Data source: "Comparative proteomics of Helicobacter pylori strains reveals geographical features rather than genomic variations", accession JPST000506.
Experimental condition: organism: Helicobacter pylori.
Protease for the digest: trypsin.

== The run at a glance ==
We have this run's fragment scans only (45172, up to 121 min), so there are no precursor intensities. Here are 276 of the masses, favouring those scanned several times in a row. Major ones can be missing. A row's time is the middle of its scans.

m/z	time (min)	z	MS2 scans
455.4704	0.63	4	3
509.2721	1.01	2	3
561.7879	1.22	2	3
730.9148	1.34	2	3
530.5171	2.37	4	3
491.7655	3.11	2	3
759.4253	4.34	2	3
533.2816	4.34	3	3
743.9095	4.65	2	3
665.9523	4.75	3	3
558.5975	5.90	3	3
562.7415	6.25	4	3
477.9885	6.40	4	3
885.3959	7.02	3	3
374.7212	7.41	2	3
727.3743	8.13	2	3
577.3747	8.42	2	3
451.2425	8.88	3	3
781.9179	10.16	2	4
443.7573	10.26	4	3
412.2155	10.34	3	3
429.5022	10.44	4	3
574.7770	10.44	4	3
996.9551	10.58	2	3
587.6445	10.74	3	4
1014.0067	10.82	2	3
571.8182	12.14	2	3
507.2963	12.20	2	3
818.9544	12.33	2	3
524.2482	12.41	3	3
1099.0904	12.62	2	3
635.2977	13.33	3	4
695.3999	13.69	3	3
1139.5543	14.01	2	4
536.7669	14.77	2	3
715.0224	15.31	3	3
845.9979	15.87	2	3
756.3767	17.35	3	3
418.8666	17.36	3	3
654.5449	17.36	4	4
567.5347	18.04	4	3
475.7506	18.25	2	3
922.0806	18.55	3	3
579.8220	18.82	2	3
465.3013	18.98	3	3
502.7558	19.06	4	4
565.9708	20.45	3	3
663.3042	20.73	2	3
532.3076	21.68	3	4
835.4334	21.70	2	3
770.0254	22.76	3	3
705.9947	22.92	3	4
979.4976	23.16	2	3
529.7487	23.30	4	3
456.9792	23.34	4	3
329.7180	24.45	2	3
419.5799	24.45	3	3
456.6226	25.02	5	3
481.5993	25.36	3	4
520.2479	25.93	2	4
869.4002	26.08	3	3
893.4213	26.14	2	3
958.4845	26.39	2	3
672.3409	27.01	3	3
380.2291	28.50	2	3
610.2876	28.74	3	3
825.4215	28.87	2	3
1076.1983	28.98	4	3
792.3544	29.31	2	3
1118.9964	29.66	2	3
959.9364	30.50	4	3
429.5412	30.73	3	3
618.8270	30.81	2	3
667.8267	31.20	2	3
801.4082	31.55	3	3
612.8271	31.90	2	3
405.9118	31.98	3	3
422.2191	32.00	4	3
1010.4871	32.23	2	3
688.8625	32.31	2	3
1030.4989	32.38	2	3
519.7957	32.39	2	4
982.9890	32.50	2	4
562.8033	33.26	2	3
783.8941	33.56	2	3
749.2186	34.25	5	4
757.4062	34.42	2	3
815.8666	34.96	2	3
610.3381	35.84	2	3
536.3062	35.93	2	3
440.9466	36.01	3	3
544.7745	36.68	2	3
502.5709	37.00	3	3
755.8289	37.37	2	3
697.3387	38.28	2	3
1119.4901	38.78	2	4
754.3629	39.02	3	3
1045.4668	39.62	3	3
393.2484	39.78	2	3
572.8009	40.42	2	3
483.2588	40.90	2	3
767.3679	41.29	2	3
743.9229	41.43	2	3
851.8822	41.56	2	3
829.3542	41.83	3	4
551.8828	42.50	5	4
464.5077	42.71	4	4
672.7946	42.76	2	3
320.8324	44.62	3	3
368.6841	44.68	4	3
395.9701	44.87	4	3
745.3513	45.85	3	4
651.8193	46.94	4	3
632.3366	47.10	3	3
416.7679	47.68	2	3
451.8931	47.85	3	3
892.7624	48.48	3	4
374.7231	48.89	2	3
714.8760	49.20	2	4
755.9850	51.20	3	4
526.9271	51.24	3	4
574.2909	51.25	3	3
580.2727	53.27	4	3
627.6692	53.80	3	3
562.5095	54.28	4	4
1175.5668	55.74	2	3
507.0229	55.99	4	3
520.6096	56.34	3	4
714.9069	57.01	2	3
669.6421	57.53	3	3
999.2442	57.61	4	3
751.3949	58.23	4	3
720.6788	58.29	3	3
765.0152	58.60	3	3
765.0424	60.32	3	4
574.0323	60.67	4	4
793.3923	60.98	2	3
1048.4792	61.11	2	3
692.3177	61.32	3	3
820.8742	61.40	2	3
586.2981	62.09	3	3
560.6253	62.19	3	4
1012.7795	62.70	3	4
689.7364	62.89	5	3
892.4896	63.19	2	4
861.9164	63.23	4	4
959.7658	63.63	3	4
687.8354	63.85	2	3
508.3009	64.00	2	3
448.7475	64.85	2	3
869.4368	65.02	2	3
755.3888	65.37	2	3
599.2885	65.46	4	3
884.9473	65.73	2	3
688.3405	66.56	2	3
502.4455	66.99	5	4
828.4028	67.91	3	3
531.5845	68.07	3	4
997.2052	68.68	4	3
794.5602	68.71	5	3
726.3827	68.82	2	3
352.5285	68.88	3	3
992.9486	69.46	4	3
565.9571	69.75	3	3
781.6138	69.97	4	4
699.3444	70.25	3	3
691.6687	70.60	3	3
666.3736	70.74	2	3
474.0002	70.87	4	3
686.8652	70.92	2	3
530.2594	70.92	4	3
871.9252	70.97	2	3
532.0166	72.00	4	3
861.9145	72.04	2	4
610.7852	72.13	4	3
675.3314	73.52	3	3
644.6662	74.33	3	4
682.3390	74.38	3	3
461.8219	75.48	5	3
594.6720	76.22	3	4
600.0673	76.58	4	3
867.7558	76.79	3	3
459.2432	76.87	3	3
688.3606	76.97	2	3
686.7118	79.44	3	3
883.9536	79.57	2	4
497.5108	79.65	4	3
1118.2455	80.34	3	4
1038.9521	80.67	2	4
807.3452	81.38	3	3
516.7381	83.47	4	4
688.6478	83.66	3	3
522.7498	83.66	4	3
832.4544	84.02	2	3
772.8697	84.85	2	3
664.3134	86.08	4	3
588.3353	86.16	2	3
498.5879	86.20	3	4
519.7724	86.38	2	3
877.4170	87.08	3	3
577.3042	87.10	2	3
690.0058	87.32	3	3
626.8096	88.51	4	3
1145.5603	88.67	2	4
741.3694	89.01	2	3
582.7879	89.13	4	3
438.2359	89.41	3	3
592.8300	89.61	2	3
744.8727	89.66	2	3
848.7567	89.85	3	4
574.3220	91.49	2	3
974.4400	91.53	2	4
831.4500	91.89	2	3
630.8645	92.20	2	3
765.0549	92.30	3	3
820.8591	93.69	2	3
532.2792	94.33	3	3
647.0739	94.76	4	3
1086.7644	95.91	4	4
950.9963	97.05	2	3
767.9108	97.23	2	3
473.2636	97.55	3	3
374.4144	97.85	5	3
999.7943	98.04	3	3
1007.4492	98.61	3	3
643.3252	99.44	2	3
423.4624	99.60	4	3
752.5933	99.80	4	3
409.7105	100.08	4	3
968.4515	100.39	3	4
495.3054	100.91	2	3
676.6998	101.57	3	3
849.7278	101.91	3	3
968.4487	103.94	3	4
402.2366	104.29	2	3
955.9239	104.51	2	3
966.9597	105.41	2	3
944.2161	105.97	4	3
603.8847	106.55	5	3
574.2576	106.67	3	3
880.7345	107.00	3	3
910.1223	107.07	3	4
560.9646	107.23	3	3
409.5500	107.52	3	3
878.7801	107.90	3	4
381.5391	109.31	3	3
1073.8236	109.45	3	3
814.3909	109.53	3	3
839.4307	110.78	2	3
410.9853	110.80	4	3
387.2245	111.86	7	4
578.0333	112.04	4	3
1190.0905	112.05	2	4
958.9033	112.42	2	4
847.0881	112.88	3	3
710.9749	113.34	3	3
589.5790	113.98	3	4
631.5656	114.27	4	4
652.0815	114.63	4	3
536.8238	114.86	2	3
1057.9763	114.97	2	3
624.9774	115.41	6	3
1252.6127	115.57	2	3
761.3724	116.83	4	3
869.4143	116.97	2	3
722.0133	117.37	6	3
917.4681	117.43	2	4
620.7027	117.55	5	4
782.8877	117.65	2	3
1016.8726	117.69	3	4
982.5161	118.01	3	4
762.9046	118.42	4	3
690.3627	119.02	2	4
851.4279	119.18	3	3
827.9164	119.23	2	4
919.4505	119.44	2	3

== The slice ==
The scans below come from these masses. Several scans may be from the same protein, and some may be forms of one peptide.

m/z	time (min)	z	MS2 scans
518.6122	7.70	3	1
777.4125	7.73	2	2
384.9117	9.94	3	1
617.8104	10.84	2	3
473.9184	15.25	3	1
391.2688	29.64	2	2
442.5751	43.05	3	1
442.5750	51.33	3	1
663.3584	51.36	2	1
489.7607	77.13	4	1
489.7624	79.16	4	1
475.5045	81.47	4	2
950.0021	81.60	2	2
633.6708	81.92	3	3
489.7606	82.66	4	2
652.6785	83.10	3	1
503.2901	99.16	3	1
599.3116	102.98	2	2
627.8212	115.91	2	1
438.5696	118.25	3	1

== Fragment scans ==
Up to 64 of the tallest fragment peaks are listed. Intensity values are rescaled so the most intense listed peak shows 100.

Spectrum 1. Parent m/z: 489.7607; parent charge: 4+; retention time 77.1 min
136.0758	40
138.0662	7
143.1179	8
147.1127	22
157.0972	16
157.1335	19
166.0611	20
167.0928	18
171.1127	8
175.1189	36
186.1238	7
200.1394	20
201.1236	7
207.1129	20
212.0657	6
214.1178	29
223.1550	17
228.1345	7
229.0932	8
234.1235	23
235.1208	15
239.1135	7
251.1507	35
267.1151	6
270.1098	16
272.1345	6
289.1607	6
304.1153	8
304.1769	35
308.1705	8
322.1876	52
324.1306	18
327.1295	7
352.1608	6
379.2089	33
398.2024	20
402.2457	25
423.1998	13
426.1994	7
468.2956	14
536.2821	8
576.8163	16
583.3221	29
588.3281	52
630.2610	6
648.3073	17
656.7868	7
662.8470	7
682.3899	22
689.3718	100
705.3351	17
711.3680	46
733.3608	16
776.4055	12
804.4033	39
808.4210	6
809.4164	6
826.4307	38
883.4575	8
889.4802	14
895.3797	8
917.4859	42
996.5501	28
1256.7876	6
Fragment annotation: no assignments
Ranking: no peptide assigned

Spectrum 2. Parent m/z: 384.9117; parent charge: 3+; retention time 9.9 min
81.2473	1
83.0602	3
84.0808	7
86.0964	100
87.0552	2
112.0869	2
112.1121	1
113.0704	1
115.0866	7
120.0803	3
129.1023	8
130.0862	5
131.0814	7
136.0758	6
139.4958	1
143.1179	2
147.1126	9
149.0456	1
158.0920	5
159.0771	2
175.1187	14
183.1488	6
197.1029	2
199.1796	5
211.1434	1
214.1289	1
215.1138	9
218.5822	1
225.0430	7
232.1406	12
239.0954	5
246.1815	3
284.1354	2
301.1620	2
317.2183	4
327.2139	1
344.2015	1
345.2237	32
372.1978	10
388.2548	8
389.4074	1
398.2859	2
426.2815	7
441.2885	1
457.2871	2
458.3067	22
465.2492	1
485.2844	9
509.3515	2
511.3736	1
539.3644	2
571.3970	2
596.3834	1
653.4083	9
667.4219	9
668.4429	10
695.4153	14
Fragment annotation:
ion	m/z
y1 +R	175.12
y2 +G	232.14
y3 +I	345.22
y4 +I	458.31
y5 +L	571.40
y6 +P	668.44
b2 +AS	159.08
b4 +GR	372.20
b5 +I	485.28
b7 +PL	695.42
y1-17	158.09
y2-18	214.13
y2-17	215.11
y4-17	441.29
a2	131.08
a4	344.20
a5	457.29
a7	667.42
int(IP-28)	183.15
int(IP)	211.14
int(SGR)	301.16
imm. L/I	86.10
imm. R-17	112.09
Ranking:
- ASGRIPLIIGR 99%
Further peaks fit a co-eluting peptide: LRGVLNIAAVK (3+), giving y1 147.11, y2 246.18, y3 317.22, b3 327.21, y4 388.25, b4 426.28, b5 539.36, b6 653.41

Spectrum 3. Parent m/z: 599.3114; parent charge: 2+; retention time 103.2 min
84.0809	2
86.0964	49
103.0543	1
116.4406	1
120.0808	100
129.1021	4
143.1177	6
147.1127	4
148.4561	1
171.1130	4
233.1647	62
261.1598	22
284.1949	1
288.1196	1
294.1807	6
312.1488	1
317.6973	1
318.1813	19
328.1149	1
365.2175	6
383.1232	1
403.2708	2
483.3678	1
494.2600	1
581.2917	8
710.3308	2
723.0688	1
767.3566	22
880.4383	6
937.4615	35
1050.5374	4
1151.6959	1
Fragment annotation:
ion	m/z
y1 +K	147.11
y2 +F	294.18
y3 +A	365.22
y4 +E	494.26
y5 +S	581.29
y6 +E	710.33
y7 +G	767.36
y8 +L	880.44
y9 +G	937.46
y10 +L	1050.54
b2 +FL	261.16
b3 +G	318.18
y1-18	129.10
a2	233.16
int(LG-28)	143.12
int(LG)	171.11
int(LGL)	284.19
int(SEA)	288.12
imm. K-17	84.08
imm. L/I	86.10
imm. F	120.08
Ranking:
- FLGLGESEAFK 99%

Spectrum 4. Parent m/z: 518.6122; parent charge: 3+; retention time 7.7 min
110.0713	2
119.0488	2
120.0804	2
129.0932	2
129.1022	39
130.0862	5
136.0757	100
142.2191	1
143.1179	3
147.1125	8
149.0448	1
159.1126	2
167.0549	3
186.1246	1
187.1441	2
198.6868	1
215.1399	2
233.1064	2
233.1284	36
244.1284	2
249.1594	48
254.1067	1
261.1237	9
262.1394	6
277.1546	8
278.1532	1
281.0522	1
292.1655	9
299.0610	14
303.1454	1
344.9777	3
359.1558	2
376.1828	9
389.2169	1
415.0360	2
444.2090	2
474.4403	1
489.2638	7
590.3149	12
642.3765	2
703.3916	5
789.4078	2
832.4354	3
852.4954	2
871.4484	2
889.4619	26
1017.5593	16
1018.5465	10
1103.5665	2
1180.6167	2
Fragment annotation:
ion	m/z
y1 +K	147.11
y2 +D	262.14
y3 +N	376.18
y4 +L	489.26
y5 +T	590.31
y6 +I	703.39
y7 +E	832.44
y8 +G	889.46
y9 +K	1017.56
y10 +Y	1180.62
b2 +IY	277.15
y1-18	129.10
y1-17	130.09
y2-18	244.13
y3-17	359.16
y8-18	871.45
a2	249.16
int(KG)	186.12
int(IT-28)	187.14
int(IT)	215.14
int(YP-28)	233.13
int(YP)	261.12
int(YK)	292.17
int(PYK)	389.22
int(TLND)	444.21
imm. Y	136.08
Ranking:
- IYPYKGEITLNDK 99%

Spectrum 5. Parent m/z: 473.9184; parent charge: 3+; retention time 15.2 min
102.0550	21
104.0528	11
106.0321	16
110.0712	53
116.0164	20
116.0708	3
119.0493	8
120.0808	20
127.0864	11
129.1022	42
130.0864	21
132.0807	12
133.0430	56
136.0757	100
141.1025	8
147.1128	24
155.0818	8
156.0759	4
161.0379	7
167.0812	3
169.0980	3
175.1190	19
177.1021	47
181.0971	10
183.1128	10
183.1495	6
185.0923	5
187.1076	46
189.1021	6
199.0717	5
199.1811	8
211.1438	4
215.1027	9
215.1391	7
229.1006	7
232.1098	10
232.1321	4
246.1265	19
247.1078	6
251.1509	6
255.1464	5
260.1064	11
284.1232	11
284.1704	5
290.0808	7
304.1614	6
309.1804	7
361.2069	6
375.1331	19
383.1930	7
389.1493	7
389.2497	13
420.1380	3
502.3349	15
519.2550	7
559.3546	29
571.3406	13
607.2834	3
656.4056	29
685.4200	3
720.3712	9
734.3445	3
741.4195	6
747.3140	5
Fragment annotation:
ion	m/z
y1 +R	175.12
y3 +TL	389.25
y4 +I	502.33
y5 +G	559.35
y6 +P	656.41
b4	519.26
b6-17	747.31
a1	177.10
int(EMN)	375.13
imm. E	102.06
imm. M	104.05
imm. F	120.08
Ranking:
- (+57.02)-FKGEMNPGITLR 45%
- FK(+57.02)GEMNPGITLR 15%
- FKGE(+57.02)MNPGITLR 10%
- another sequence or form 30%
The fragments leave the site open.

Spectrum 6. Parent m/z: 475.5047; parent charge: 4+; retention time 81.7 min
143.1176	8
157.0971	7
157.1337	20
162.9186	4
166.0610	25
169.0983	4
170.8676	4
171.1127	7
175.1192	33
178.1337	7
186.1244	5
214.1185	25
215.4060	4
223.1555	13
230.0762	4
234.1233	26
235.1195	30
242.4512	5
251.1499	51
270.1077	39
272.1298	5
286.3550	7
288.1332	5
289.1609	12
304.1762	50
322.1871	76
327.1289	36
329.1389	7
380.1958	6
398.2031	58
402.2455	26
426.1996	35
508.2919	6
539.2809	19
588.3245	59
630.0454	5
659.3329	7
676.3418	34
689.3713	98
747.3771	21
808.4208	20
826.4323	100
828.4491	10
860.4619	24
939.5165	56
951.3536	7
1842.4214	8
Fragment annotation:
ion	m/z
y1 +R	175.12
y2 +N	289.16
y3 +L	402.25
y4 +W	588.32
y6 +HT	826.43
y7 +I	939.52
b3 +GGV	214.12
b8	689.37
y6-18	808.42
a3	186.12
int(GDG)	230.08
int(PGD)	270.11
int(ALH)	322.19
int(PGDG)	327.13
int(PGDGV)	426.20
int(PGDGVI)	539.28
Ranking:
- GGVALHPGDGVIHTWLNR 90%

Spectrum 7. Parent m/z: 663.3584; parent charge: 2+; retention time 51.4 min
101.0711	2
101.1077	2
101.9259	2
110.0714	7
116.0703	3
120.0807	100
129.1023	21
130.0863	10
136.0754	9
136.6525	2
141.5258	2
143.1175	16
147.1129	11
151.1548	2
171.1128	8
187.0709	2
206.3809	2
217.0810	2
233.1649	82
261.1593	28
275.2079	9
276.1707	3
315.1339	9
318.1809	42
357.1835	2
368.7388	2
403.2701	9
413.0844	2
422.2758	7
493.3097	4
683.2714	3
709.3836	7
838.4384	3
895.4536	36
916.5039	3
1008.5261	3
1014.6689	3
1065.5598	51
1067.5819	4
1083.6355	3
Relative to scan 3, this peptide measures about 128.09 Da heavier. The peaks in common include that scan's b2, b3 and y1. Shifted by that mass: scan 3's y2 to 422.28 (y3 here), y3 to 493.31 (y4 here), y5 to 709.38 (y6 here), y6 to 838.44 (y7 here), y7 to 895.45 (y8 here).
Fragment annotation:
ion	m/z
y1 +K	147.11
y2 +K	275.21
y3 +F	422.28
y4 +A	493.31
y6 +SE	709.38
y7 +E	838.44
y8 +G	895.45
y9 +L	1008.53
y10 +G	1065.56
b2 +FL	261.16
b3 +G	318.18
y1-18	129.10
y1-17	130.09
a2	233.16
int(LG-28)	143.12
int(LG)	171.11
int(GE)	187.07
int(ES)	217.08
int(FK)	276.17
imm. K	101.11
imm. F	120.08
Ranking:
- FLGLGESEAFKK 99%

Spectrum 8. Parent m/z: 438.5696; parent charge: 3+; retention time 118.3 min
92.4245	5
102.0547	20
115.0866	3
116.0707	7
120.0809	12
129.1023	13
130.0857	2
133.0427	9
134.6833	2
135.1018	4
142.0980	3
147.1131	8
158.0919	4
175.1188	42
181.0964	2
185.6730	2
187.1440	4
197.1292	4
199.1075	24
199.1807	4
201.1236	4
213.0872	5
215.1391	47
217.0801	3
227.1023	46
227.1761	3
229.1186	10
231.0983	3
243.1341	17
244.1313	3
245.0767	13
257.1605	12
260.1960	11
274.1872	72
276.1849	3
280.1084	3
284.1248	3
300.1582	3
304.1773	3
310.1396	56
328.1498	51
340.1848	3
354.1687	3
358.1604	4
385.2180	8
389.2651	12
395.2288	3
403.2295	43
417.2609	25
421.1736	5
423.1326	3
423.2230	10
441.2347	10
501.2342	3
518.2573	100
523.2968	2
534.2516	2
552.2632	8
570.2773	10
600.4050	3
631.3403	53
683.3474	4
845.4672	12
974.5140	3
Fragment annotation:
ion	m/z
y1 +R	175.12
y2 +V	274.19
y3 +E	403.23
y4 +D	518.26
y5 +L	631.34
y7 +TL	845.47
y8 +E	974.51
b2 +LE	243.13
b3 +P	340.18
b5 +ET	570.28
y1-17	158.09
y2-17	257.16
y3-18	385.22
y4-17	501.23
b5-18	552.26
a2	215.14
int(EP-28)	199.11
int(LL-28)	199.18
int(LD-28)	201.12
int(ET-18)	213.09
int(DE-28)	217.08
int(EP)	227.10
int(LL)	227.18
int(LD)	229.12
int(ET)	231.10
int(DE)	245.08
int(PET-18)	310.14
int(PET)	328.15
int(LDE)	358.16
int(PETL)	441.23
imm. E	102.05
Ranking:
- LEPETLLDEVR 99%

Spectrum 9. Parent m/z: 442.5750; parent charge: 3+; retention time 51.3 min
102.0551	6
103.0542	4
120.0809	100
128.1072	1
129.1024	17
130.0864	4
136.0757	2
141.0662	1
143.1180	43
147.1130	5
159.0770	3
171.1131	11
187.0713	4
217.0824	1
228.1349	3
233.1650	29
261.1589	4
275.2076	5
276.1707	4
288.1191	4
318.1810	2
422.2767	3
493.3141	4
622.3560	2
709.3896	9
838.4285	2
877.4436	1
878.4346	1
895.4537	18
The same neutral mass as scan 7, in a different charge state and at about the same time. Shared peaks include scan 7's b3, y1, y2, y3, y4, y6, y7 and y8.
Fragment annotation:
ion	m/z
y1 +K	147.11
y2 +K	275.21
y3 +F	422.28
y4 +A	493.31
y5 +E	622.36
y6 +S	709.39
y7 +E	838.43
y8 +G	895.45
b2 +FL	261.16
b3 +G	318.18
y1-18	129.10
y1-17	130.09
y8-18	877.44
a2	233.17
int(LG-28)	143.12
int(GE-28)	159.08
int(LG)	171.11
int(GE)	187.07
int(ES)	217.08
int(GLG)	228.13
int(FK)	276.17
int(SEA)	288.12
imm. E	102.06
imm. F	120.08
Ranking:
- FLGLGESEAFKK 99%

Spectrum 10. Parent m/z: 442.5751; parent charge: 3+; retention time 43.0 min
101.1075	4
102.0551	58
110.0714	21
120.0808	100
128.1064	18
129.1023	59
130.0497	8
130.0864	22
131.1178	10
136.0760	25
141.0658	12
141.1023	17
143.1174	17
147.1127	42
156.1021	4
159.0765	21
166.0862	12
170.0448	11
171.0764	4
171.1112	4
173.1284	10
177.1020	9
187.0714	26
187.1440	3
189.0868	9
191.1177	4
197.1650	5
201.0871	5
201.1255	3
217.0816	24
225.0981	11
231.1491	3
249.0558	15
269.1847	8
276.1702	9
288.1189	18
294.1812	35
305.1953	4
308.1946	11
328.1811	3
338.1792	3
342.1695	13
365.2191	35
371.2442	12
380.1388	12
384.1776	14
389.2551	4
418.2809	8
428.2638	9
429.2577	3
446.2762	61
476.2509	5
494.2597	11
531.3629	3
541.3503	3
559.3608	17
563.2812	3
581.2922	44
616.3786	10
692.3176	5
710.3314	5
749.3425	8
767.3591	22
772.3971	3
Against scan 3, this peptide measures about 128.10 Da heavier. Recurring here: scan 3's y1, y2, y3, y4, y5, y6 and y7. Moved by the same mass: scan 3's b2 to 389.26 (b3 here), b3 to 446.28 (b4 here).
Fragment annotation:
ion	m/z
y1 +K	147.11
y2 +F	294.18
y3 +A	365.22
y4 +E	494.26
y5 +S	581.29
y6 +E	710.33
y7 +G	767.36
y7^2	384.18
b2 +KF	276.17
b3 +L	389.26
b4 +G	446.28
b5 +L	559.36
b6 +G	616.38
y1-18	129.10
y1-17	130.09
y4-18	476.25
y5-18	563.28
y6-18	692.32
y7-18	749.34
b3-18	371.24
b4-18	428.26
b5-18	541.35
a1	101.11
a4	418.28
a5	531.36
int(LG-28)	143.12
int(GE-28)	159.08
int(LG)	171.11
int(GE)	187.07
int(ES-28)	189.09
int(EA)	201.09
int(ES)	217.08
int(SEA)	288.12
imm. E	102.06
imm. F	120.08
Ranking:
- KFLGLGESEAFK 99%

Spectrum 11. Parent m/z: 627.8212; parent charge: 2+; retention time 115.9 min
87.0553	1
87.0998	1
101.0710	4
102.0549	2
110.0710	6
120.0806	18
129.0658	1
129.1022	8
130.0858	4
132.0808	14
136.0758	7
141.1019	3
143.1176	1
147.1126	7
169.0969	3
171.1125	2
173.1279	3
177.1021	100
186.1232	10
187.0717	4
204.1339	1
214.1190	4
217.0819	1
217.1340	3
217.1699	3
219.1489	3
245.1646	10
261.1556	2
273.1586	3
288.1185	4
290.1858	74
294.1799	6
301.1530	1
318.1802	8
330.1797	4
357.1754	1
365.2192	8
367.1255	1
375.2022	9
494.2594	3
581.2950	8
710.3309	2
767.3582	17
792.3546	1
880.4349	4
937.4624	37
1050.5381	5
Against scan 3, this peptide measures about 57.02 Da heavier. Recurring here: scan 3's y3, y4, y5, y6, y7, y8, y9 and y10. Shifted by that mass: that scan's b2 to 318.18, b3 to 375.20.
Fragment annotation:
ion	m/z
y1 +K	147.11
y2 +F	294.18
y3 +A	365.22
y4 +E	494.26
y5 +S	581.30
y6 +E	710.33
y7 +G	767.36
y8 +L	880.43
y9 +G	937.46
y10 +L	1050.54
b2 +(+57.02)-FL	318.18
b3 +G	375.20
y1-18	129.10
y1-17	130.09
a1	177.10
a2	290.19
int(LG-28)	143.12
int(LG)	171.11
int(GE)	187.07
int(ES)	217.08
int(SEA)	288.12
int(GLGE)	357.18
imm. E	102.05
imm. F	120.08
Ranking:
- (+57.02)-FLGLGESEAFK 80%
- another sequence or form 20%

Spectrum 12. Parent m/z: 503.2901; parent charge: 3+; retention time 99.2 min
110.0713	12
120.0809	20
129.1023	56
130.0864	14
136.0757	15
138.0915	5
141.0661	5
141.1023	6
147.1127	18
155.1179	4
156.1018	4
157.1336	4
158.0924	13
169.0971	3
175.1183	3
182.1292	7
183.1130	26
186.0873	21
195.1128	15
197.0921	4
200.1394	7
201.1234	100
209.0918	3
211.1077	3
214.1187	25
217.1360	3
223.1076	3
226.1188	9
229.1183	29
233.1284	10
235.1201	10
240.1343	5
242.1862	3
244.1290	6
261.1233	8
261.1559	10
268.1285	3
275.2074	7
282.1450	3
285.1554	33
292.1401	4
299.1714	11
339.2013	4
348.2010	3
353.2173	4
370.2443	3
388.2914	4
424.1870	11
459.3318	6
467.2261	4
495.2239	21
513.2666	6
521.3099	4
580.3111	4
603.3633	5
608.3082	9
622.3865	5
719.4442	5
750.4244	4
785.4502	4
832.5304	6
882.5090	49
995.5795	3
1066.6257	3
Fragment annotation:
ion	m/z
y1 +K	147.11
y2 +K	275.21
y3 +I	388.29
y4 +A	459.33
y5 +Y	622.39
y6 +Y	785.45
y7 +P	882.51
y8 +I	995.58
y9 +A	1066.63
b2 +DL	229.12
b5 +VNA	513.27
y1-18	129.10
y1-17	130.09
b2-18	211.11
a2	201.12
int(VNA)	285.16
int(NAI)	299.17
int(PYY)	424.19
int(PYYA)	495.22
int(PYYAI)	608.31
imm. Y	136.08
Ranking:
- DLVNAIPYYAIKK 99%

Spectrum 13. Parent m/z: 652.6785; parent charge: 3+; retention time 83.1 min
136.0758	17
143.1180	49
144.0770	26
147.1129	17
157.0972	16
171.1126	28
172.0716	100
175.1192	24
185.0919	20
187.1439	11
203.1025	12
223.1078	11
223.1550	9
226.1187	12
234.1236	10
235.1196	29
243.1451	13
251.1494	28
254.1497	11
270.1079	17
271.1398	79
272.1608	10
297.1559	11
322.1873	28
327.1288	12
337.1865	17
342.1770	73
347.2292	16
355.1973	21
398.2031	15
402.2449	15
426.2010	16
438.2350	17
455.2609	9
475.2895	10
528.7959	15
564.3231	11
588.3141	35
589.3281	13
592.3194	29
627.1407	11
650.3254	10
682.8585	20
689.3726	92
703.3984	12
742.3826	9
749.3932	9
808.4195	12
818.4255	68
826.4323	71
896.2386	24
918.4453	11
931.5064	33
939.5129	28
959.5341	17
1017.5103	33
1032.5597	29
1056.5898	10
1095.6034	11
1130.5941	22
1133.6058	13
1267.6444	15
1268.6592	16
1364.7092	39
Relative to scan 6, this peptide measures about 57.02 Da heavier. Shared peaks include scan 6's y1, y3, y6 and y7. Moved by the same mass: that scan's b3 to 271.14.
Fragment annotation:
ion	m/z
y1 +R	175.12
y3 +LN	402.24
y6 +HTW	826.43
y7 +I	939.51
y9 +GV	1095.60
y12 +PGD	1364.71
y12^2	682.86
b2 +(+57.02)-GG	172.07
b3 +V	271.14
b4 +A	342.18
b5 +L	455.26
b6 +H	592.32
b7 +P	689.37
b10 +GDG	918.45
b11 +V	1017.51
b12 +I	1130.59
b13 +H	1267.64
y6-18	808.42
y13-18^2	742.38
a2	144.08
a3	243.15
a6	564.32
int(VA-28)	143.12
int(GV)	157.10
int(VA)	171.11
int(LH-28)	223.16
int(HP)	235.12
int(LH)	251.15
int(PGD)	270.11
int(ALH)	322.19
int(PGDG)	327.13
int(PGDGV)	426.20
Ranking:
- (+57.02)-GGVALHPGDGVIHTWLNR 75%
- another sequence or form 25%

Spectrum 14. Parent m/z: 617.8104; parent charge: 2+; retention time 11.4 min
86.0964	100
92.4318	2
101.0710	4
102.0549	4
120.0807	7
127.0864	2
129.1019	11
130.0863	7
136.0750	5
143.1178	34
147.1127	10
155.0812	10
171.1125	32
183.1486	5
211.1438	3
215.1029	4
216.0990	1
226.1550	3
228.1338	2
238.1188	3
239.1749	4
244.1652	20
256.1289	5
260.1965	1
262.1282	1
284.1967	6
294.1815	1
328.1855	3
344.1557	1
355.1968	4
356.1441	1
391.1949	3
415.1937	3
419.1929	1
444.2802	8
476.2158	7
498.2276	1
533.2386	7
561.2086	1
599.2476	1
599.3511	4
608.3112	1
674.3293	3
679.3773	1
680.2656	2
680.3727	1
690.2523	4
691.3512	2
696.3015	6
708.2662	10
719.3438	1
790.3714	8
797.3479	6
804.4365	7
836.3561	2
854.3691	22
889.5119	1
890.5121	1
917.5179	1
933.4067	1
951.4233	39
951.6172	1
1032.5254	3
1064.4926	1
Fragment annotation:
ion	m/z
y1 +K	147.11
y2 +P	244.17
y4 +C(+57.02)E	533.24
y5 +Y	696.30
y6 +T	797.35
y7 +G	854.37
y8 +P	951.42
y8^2	476.22
b2 +GI	171.11
b3 +L	284.20
y1-18	129.10
y1-17	130.09
y2-18	226.16
y3-18	355.20
y7-18	836.36
y8-18	933.41
a2	143.12
int(PG-28)	127.09
int(PG)	155.08
int(LP-28)	183.15
int(LP)	211.14
int(PGT-18)	238.12
int(PGT)	256.13
int(PGTY)	419.19
int(PGTYC(+57.02)E)	708.27
imm. L/I	86.10
imm. E	102.05
imm. Y	136.08
Ranking:
- GILPGTYC(+57.02)EPK 99%

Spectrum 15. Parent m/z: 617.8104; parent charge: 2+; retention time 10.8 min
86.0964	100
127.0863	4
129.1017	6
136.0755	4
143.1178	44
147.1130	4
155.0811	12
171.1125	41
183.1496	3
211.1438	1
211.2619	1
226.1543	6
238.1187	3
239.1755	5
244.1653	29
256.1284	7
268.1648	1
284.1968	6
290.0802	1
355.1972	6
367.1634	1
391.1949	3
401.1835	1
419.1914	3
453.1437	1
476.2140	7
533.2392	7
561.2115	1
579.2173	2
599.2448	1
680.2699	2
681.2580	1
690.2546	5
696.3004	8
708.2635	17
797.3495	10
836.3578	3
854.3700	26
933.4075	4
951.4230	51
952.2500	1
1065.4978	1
The same precursor as scan 14. Shared peaks include scan 14's y1, y2, y4, y5, y6, y7, y8 and y8^2.
Fragment annotation:
ion	m/z
y1 +K	147.11
y2 +P	244.17
y4 +C(+57.02)E	533.24
y5 +Y	696.30
y6 +T	797.35
y7 +G	854.37
y8 +P	951.42
y8^2	476.21
b2 +GI	171.11
b3 +L	284.20
y1-18	129.10
y2-18	226.15
y3-18	355.20
y7-18	836.36
y8-18	933.41
a2	143.12
int(PG-28)	127.09
int(PG)	155.08
int(LP-28)	183.15
int(LP)	211.14
int(PGT-18)	238.12
int(PGT)	256.13
int(LPG)	268.16
int(C(+57.02)E)	290.08
int(PGTY)	419.19
int(YC(+57.02)E)	453.14
int(PGTYC(+57.02)E)	708.26
imm. L/I	86.10
imm. Y	136.08
Ranking:
- GILPGTYC(+57.02)EPK 99%

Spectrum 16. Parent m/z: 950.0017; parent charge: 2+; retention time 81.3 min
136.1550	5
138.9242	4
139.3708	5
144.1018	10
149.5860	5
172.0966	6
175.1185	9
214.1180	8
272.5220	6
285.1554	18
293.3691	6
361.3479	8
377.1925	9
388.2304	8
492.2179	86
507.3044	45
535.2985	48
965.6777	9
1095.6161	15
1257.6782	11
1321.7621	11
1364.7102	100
Fragment annotation:
ion	m/z
y1 +R	175.12
y9	1095.62
y12 +PGD	1364.71
b3 +GGV	214.12
b4 +A	285.16
b6 +LH	535.30
a6	507.30
Ranking:
- GGVALHPGDGVIHTWLNR 90%

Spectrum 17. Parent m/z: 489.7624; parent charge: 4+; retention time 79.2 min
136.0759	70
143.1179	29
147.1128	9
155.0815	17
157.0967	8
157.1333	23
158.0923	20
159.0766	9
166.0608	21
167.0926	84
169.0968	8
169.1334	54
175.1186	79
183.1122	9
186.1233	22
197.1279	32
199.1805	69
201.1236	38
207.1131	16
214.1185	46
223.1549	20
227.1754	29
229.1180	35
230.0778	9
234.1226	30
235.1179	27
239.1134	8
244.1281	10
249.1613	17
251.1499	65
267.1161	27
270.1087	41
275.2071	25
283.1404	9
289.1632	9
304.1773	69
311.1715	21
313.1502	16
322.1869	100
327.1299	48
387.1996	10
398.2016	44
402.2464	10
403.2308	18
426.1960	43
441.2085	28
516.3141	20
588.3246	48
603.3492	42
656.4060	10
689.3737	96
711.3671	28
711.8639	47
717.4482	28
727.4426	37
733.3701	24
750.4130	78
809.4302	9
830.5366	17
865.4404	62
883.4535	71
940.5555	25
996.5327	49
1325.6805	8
Compared with scan 6, the neutral mass is about 57.03 Da heavier. Shared peaks include scan 6's b3, b8, y1, y2, y3 and y4. Moved by the same mass: that scan's y6 to 883.45, y7 to 996.53.
Fragment annotation:
ion	m/z
y1 +R	175.12
y2 +N	289.16
y3 +L	402.25
y4 +W	588.32
y6 +H(+57.02)T	883.45
y7 +I	996.53
y12^2	711.37
b3 +GGV	214.12
b8	689.37
y1-17	158.09
y6-18	865.44
a3	186.12
int(GDG)	230.08
int(PGD)	270.11
int(ALH)	322.19
int(PGDG)	327.13
int(PGDGV)	426.20
y12^2+i	711.86
Ranking:
- GGVALHPGDGVIH(+57.02)TWLNR 75%
- another sequence or form 25%

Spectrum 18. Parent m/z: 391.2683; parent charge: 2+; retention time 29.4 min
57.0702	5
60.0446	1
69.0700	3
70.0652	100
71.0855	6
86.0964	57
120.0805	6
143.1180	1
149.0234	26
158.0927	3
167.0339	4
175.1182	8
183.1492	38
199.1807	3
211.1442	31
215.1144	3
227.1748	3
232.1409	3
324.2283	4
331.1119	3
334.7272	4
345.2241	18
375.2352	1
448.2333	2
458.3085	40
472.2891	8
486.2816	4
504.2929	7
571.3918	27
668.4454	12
Against scan 2, the neutral mass is about 371.19 Da lighter. Shared peaks include scan 2's y1, y2, y3, y4, y5 and y6. Moved by the same mass: scan 2's b7 to 324.23 (b3 here).
Fragment annotation:
ion	m/z
y1 +R	175.12
y2 +G	232.14
y3 +I	345.22
y4 +I	458.31
y5 +L	571.39
y6 +P	668.45
y6^2	334.73
b2 +IP	211.14
b3 +L	324.23
y1-17	158.09
y2-17	215.11
a2	183.15
int(LI-28)	199.18
int(LI)	227.17
imm. P	70.07
imm. L/I	86.10
Ranking:
- IPLIIGR 99%

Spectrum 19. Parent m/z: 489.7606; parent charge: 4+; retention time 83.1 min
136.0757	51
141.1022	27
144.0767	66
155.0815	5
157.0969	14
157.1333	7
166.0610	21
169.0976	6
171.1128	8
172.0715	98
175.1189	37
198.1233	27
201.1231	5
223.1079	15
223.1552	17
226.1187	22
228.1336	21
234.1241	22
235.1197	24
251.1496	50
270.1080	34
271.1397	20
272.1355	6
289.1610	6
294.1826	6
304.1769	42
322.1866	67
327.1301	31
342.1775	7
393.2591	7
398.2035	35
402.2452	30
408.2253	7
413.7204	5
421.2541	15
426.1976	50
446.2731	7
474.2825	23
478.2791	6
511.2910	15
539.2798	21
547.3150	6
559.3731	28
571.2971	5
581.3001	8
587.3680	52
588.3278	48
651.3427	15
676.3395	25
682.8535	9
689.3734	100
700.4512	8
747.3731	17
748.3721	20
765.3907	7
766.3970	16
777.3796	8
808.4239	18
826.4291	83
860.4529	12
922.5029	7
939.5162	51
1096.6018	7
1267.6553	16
Relative to scan 6, this peptide measures about 57.02 Da heavier. Recurring here: scan 6's y1, y2, y3, y4, y6 and y7. Shifted by that mass: that scan's b3 to 271.14.
Fragment annotation:
ion	m/z
y1 +R	175.12
y2 +N	289.16
y3 +L	402.25
y4 +W	588.33
y6 +HT	826.43
y6^2	413.72
y7 +I	939.52
y12^2	682.85
b2 +(+57.02)-GG	172.07
b3 +V	271.14
b4 +A	342.18
b7 +LHP	689.37
b13	1267.66
y2-17	272.14
y4-17	571.30
y6-18	808.42
a2	144.08
int(PG)	155.08
int(GV)	157.10
int(VA)	171.11
int(LH-28)	223.16
int(LN)	228.13
int(HP)	235.12
int(LH)	251.15
int(PGD)	270.11
int(ALH)	322.19
int(PGDG)	327.13
int(VALH)	421.25
int(PGDGV)	426.20
int(PGDGVI)	539.28
Ranking:
- (+57.02)-GGVALHPGDGVIHTWLNR 75%
- another sequence or form 25%

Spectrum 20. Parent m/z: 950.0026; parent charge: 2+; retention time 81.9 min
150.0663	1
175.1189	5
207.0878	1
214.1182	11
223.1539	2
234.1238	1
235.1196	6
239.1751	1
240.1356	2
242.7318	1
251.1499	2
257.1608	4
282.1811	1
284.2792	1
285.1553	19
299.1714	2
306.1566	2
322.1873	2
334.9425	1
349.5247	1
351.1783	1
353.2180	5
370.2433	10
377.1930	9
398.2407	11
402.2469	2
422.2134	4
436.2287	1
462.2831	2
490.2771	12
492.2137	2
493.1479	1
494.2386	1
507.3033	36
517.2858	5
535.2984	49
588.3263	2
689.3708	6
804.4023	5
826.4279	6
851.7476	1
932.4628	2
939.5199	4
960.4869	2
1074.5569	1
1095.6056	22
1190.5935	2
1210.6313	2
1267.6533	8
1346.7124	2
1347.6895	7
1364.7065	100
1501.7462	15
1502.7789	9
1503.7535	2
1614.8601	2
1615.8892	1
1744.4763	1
The same neutral mass as scan 6, in a different charge state and at about the same time. Recurring here: scan 6's b3, b8, y1, y3, y4, y6 and y7.
Fragment annotation:
ion	m/z
y1 +R	175.12
y3 +LN	402.25
y4 +W	588.33
y6 +HT	826.43
y7 +I	939.52
y9 +GV	1095.61
y11 +GD	1267.65
y12 +P	1364.71
y13 +H	1501.75
y14 +L	1614.86
b3 +GGV	214.12
b4 +A	285.16
b5 +L	398.24
b6 +H	535.30
b8 +PG	689.37
b9 +D	804.40
b11 +GV	960.49
b13 +IH	1210.63
y12-18	1346.71
y12-17	1347.69
b6-18	517.29
b10-18^2	422.21
a4	257.16
a5	370.24
a6	507.30
int(LH-28)	223.15
int(HP)	235.12
int(LH)	251.15
int(ALH)	322.19
Ranking:
- GGVALHPGDGVIHTWLNR 99%

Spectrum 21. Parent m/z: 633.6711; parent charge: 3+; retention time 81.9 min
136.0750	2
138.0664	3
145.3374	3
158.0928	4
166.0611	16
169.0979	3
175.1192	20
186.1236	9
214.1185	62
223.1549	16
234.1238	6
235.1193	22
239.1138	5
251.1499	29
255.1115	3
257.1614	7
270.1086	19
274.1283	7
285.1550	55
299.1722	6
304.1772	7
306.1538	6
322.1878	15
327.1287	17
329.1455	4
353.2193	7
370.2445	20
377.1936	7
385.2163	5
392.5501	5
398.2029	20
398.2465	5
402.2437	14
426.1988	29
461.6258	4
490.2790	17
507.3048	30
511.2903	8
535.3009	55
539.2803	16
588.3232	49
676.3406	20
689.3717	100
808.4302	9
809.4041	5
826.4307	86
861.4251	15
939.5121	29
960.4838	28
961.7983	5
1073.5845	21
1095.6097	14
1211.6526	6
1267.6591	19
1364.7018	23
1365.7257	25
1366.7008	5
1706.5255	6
The same neutral mass as scan 20, in a different charge state and at about the same time. Recurring here: scan 20's y1, y3, y4, y6, y7, y9, y11 and y12.
Fragment annotation:
ion	m/z
y1 +R	175.12
y3 +LN	402.24
y4 +W	588.32
y6 +HT	826.43
y7 +I	939.51
y9 +GV	1095.61
y11 +GD	1267.66
y12 +P	1364.70
b3 +GGV	214.12
b4 +A	285.16
b5 +L	398.25
b6 +H	535.30
b8 +PG	689.37
b10 +DG	861.43
b11 +V	960.48
b12 +I	1073.58
y1-17	158.09
y3-17	385.22
y6-18	808.43
y6-17	809.40
y8-17^2	511.29
a3	186.12
a4	257.16
a5	370.24
a6	507.30
int(LH-28)	223.15
int(HP)	235.12
int(HT)	239.11
int(LH)	251.15
int(PGD)	270.11
int(ALH)	322.19
int(PGDG)	327.13
int(GDGV)	329.15
int(PGDGV)	426.20
int(PGDGVI)	539.28
Ranking:
- GGVALHPGDGVIHTWLNR 99%

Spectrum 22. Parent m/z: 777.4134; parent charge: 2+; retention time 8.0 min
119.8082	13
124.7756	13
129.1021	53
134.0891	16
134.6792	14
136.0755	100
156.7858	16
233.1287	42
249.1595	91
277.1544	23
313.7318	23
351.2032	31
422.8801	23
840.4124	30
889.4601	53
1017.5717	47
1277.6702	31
Same neutral mass as scan 4, at another charge and at about the same time. Shared peaks include that scan's b2, y8 and y9.
Fragment annotation:
ion	m/z
y8	889.46
y9 +K	1017.57
y11 +PY	1277.67
b2 +IY	277.15
y1-18	129.10
a2	249.16
imm. Y	136.08
Ranking:
- IYPYKGEITLNDK 90%

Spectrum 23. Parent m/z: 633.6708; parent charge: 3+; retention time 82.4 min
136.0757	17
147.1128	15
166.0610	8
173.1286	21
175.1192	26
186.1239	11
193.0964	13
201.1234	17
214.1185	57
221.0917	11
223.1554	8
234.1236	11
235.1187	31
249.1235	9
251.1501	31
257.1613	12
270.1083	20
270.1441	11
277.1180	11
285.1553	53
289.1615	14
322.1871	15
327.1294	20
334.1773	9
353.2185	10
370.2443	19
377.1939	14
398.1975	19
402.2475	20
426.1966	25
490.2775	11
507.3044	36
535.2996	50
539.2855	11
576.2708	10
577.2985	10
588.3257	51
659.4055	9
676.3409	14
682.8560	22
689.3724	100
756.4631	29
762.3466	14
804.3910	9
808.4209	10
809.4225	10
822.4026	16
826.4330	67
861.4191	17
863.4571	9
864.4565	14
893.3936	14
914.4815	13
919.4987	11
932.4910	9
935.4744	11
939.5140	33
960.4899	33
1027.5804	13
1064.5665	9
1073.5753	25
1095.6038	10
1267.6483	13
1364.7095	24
Same neutral mass as scan 20, at another charge. Shared peaks include that scan's y1, y3, y4, y6, y7, y9, y11 and y12.
Fragment annotation:
ion	m/z
y1 +R	175.12
y2 +N	289.16
y3 +L	402.25
y4 +W	588.33
y6 +HT	826.43
y7 +I	939.51
y9 +GV	1095.60
y11 +GD	1267.65
y12 +P	1364.71
y12^2	682.86
b3 +GGV	214.12
b4 +A	285.16
b6 +LH	535.30
b8 +PG	689.37
b9 +D	804.39
b10 +G	861.42
b11 +V	960.49
b12 +I	1073.58
y6-18	808.42
a3	186.12
a4	257.16
a6	507.30
a11	932.49
int(LH-28)	223.16
int(HP)	235.12
int(LH)	251.15
int(PGD)	270.11
int(ALH)	322.19
int(PGDG)	327.13
int(PGDGV)	426.20
int(PGDGVI)	539.29
y6-18+i	809.42
Ranking:
- GGVALHPGDGVIHTWLNR 99%

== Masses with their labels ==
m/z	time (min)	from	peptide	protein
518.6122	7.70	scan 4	IYPYKGEITLNDK	acnB
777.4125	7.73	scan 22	IYPYKGEITLNDK	acnB
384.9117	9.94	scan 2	ASGRIPLIIGR	acnB
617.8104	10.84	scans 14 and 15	GILPGTYC(+57.02)EPK	acnB
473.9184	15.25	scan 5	(+57.02)-FKGEMNPGITLR (only a guess)	acnB, if the peptide is right
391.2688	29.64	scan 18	IPLIIGR	acnB
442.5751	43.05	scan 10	KFLGLGESEAFK	acnB
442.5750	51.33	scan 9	FLGLGESEAFKK	acnB
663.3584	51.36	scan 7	FLGLGESEAFKK	acnB
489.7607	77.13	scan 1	unknown	-
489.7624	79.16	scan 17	GGVALHPGDGVIH(+57.02)TWLNR (uncertain)	acnB, if the peptide is right
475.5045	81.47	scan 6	GGVALHPGDGVIHTWLNR	acnB
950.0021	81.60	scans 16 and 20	GGVALHPGDGVIHTWLNR	acnB
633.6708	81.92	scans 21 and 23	GGVALHPGDGVIHTWLNR	acnB
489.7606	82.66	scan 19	(+57.02)-GGVALHPGDGVIHTWLNR (uncertain)	acnB, if the peptide is right
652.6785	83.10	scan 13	(+57.02)-GGVALHPGDGVIHTWLNR (uncertain)	acnB, if the peptide is right
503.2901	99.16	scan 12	DLVNAIPYYAIKK	acnB
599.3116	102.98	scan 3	FLGLGESEAFK	acnB
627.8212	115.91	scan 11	(+57.02)-FLGLGESEAFK (uncertain)	acnB, if the peptide is right
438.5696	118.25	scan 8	LEPETLLDEVR	acnB

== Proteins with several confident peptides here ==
- Scans 2, 3, 4, 6, 7, 8, 9, 10, 12, 14, 15, 16, 18, 20, 21, 22 and 23: 10 peptides of Aconitate hydratase B (acnB, P56418). These scans cover residues 302-314, 321-342, 350-362, 388-398, 459-476 and 539-551 of its 852 residues. Scans 5, 11, 13, 17 and 19 may belong here too.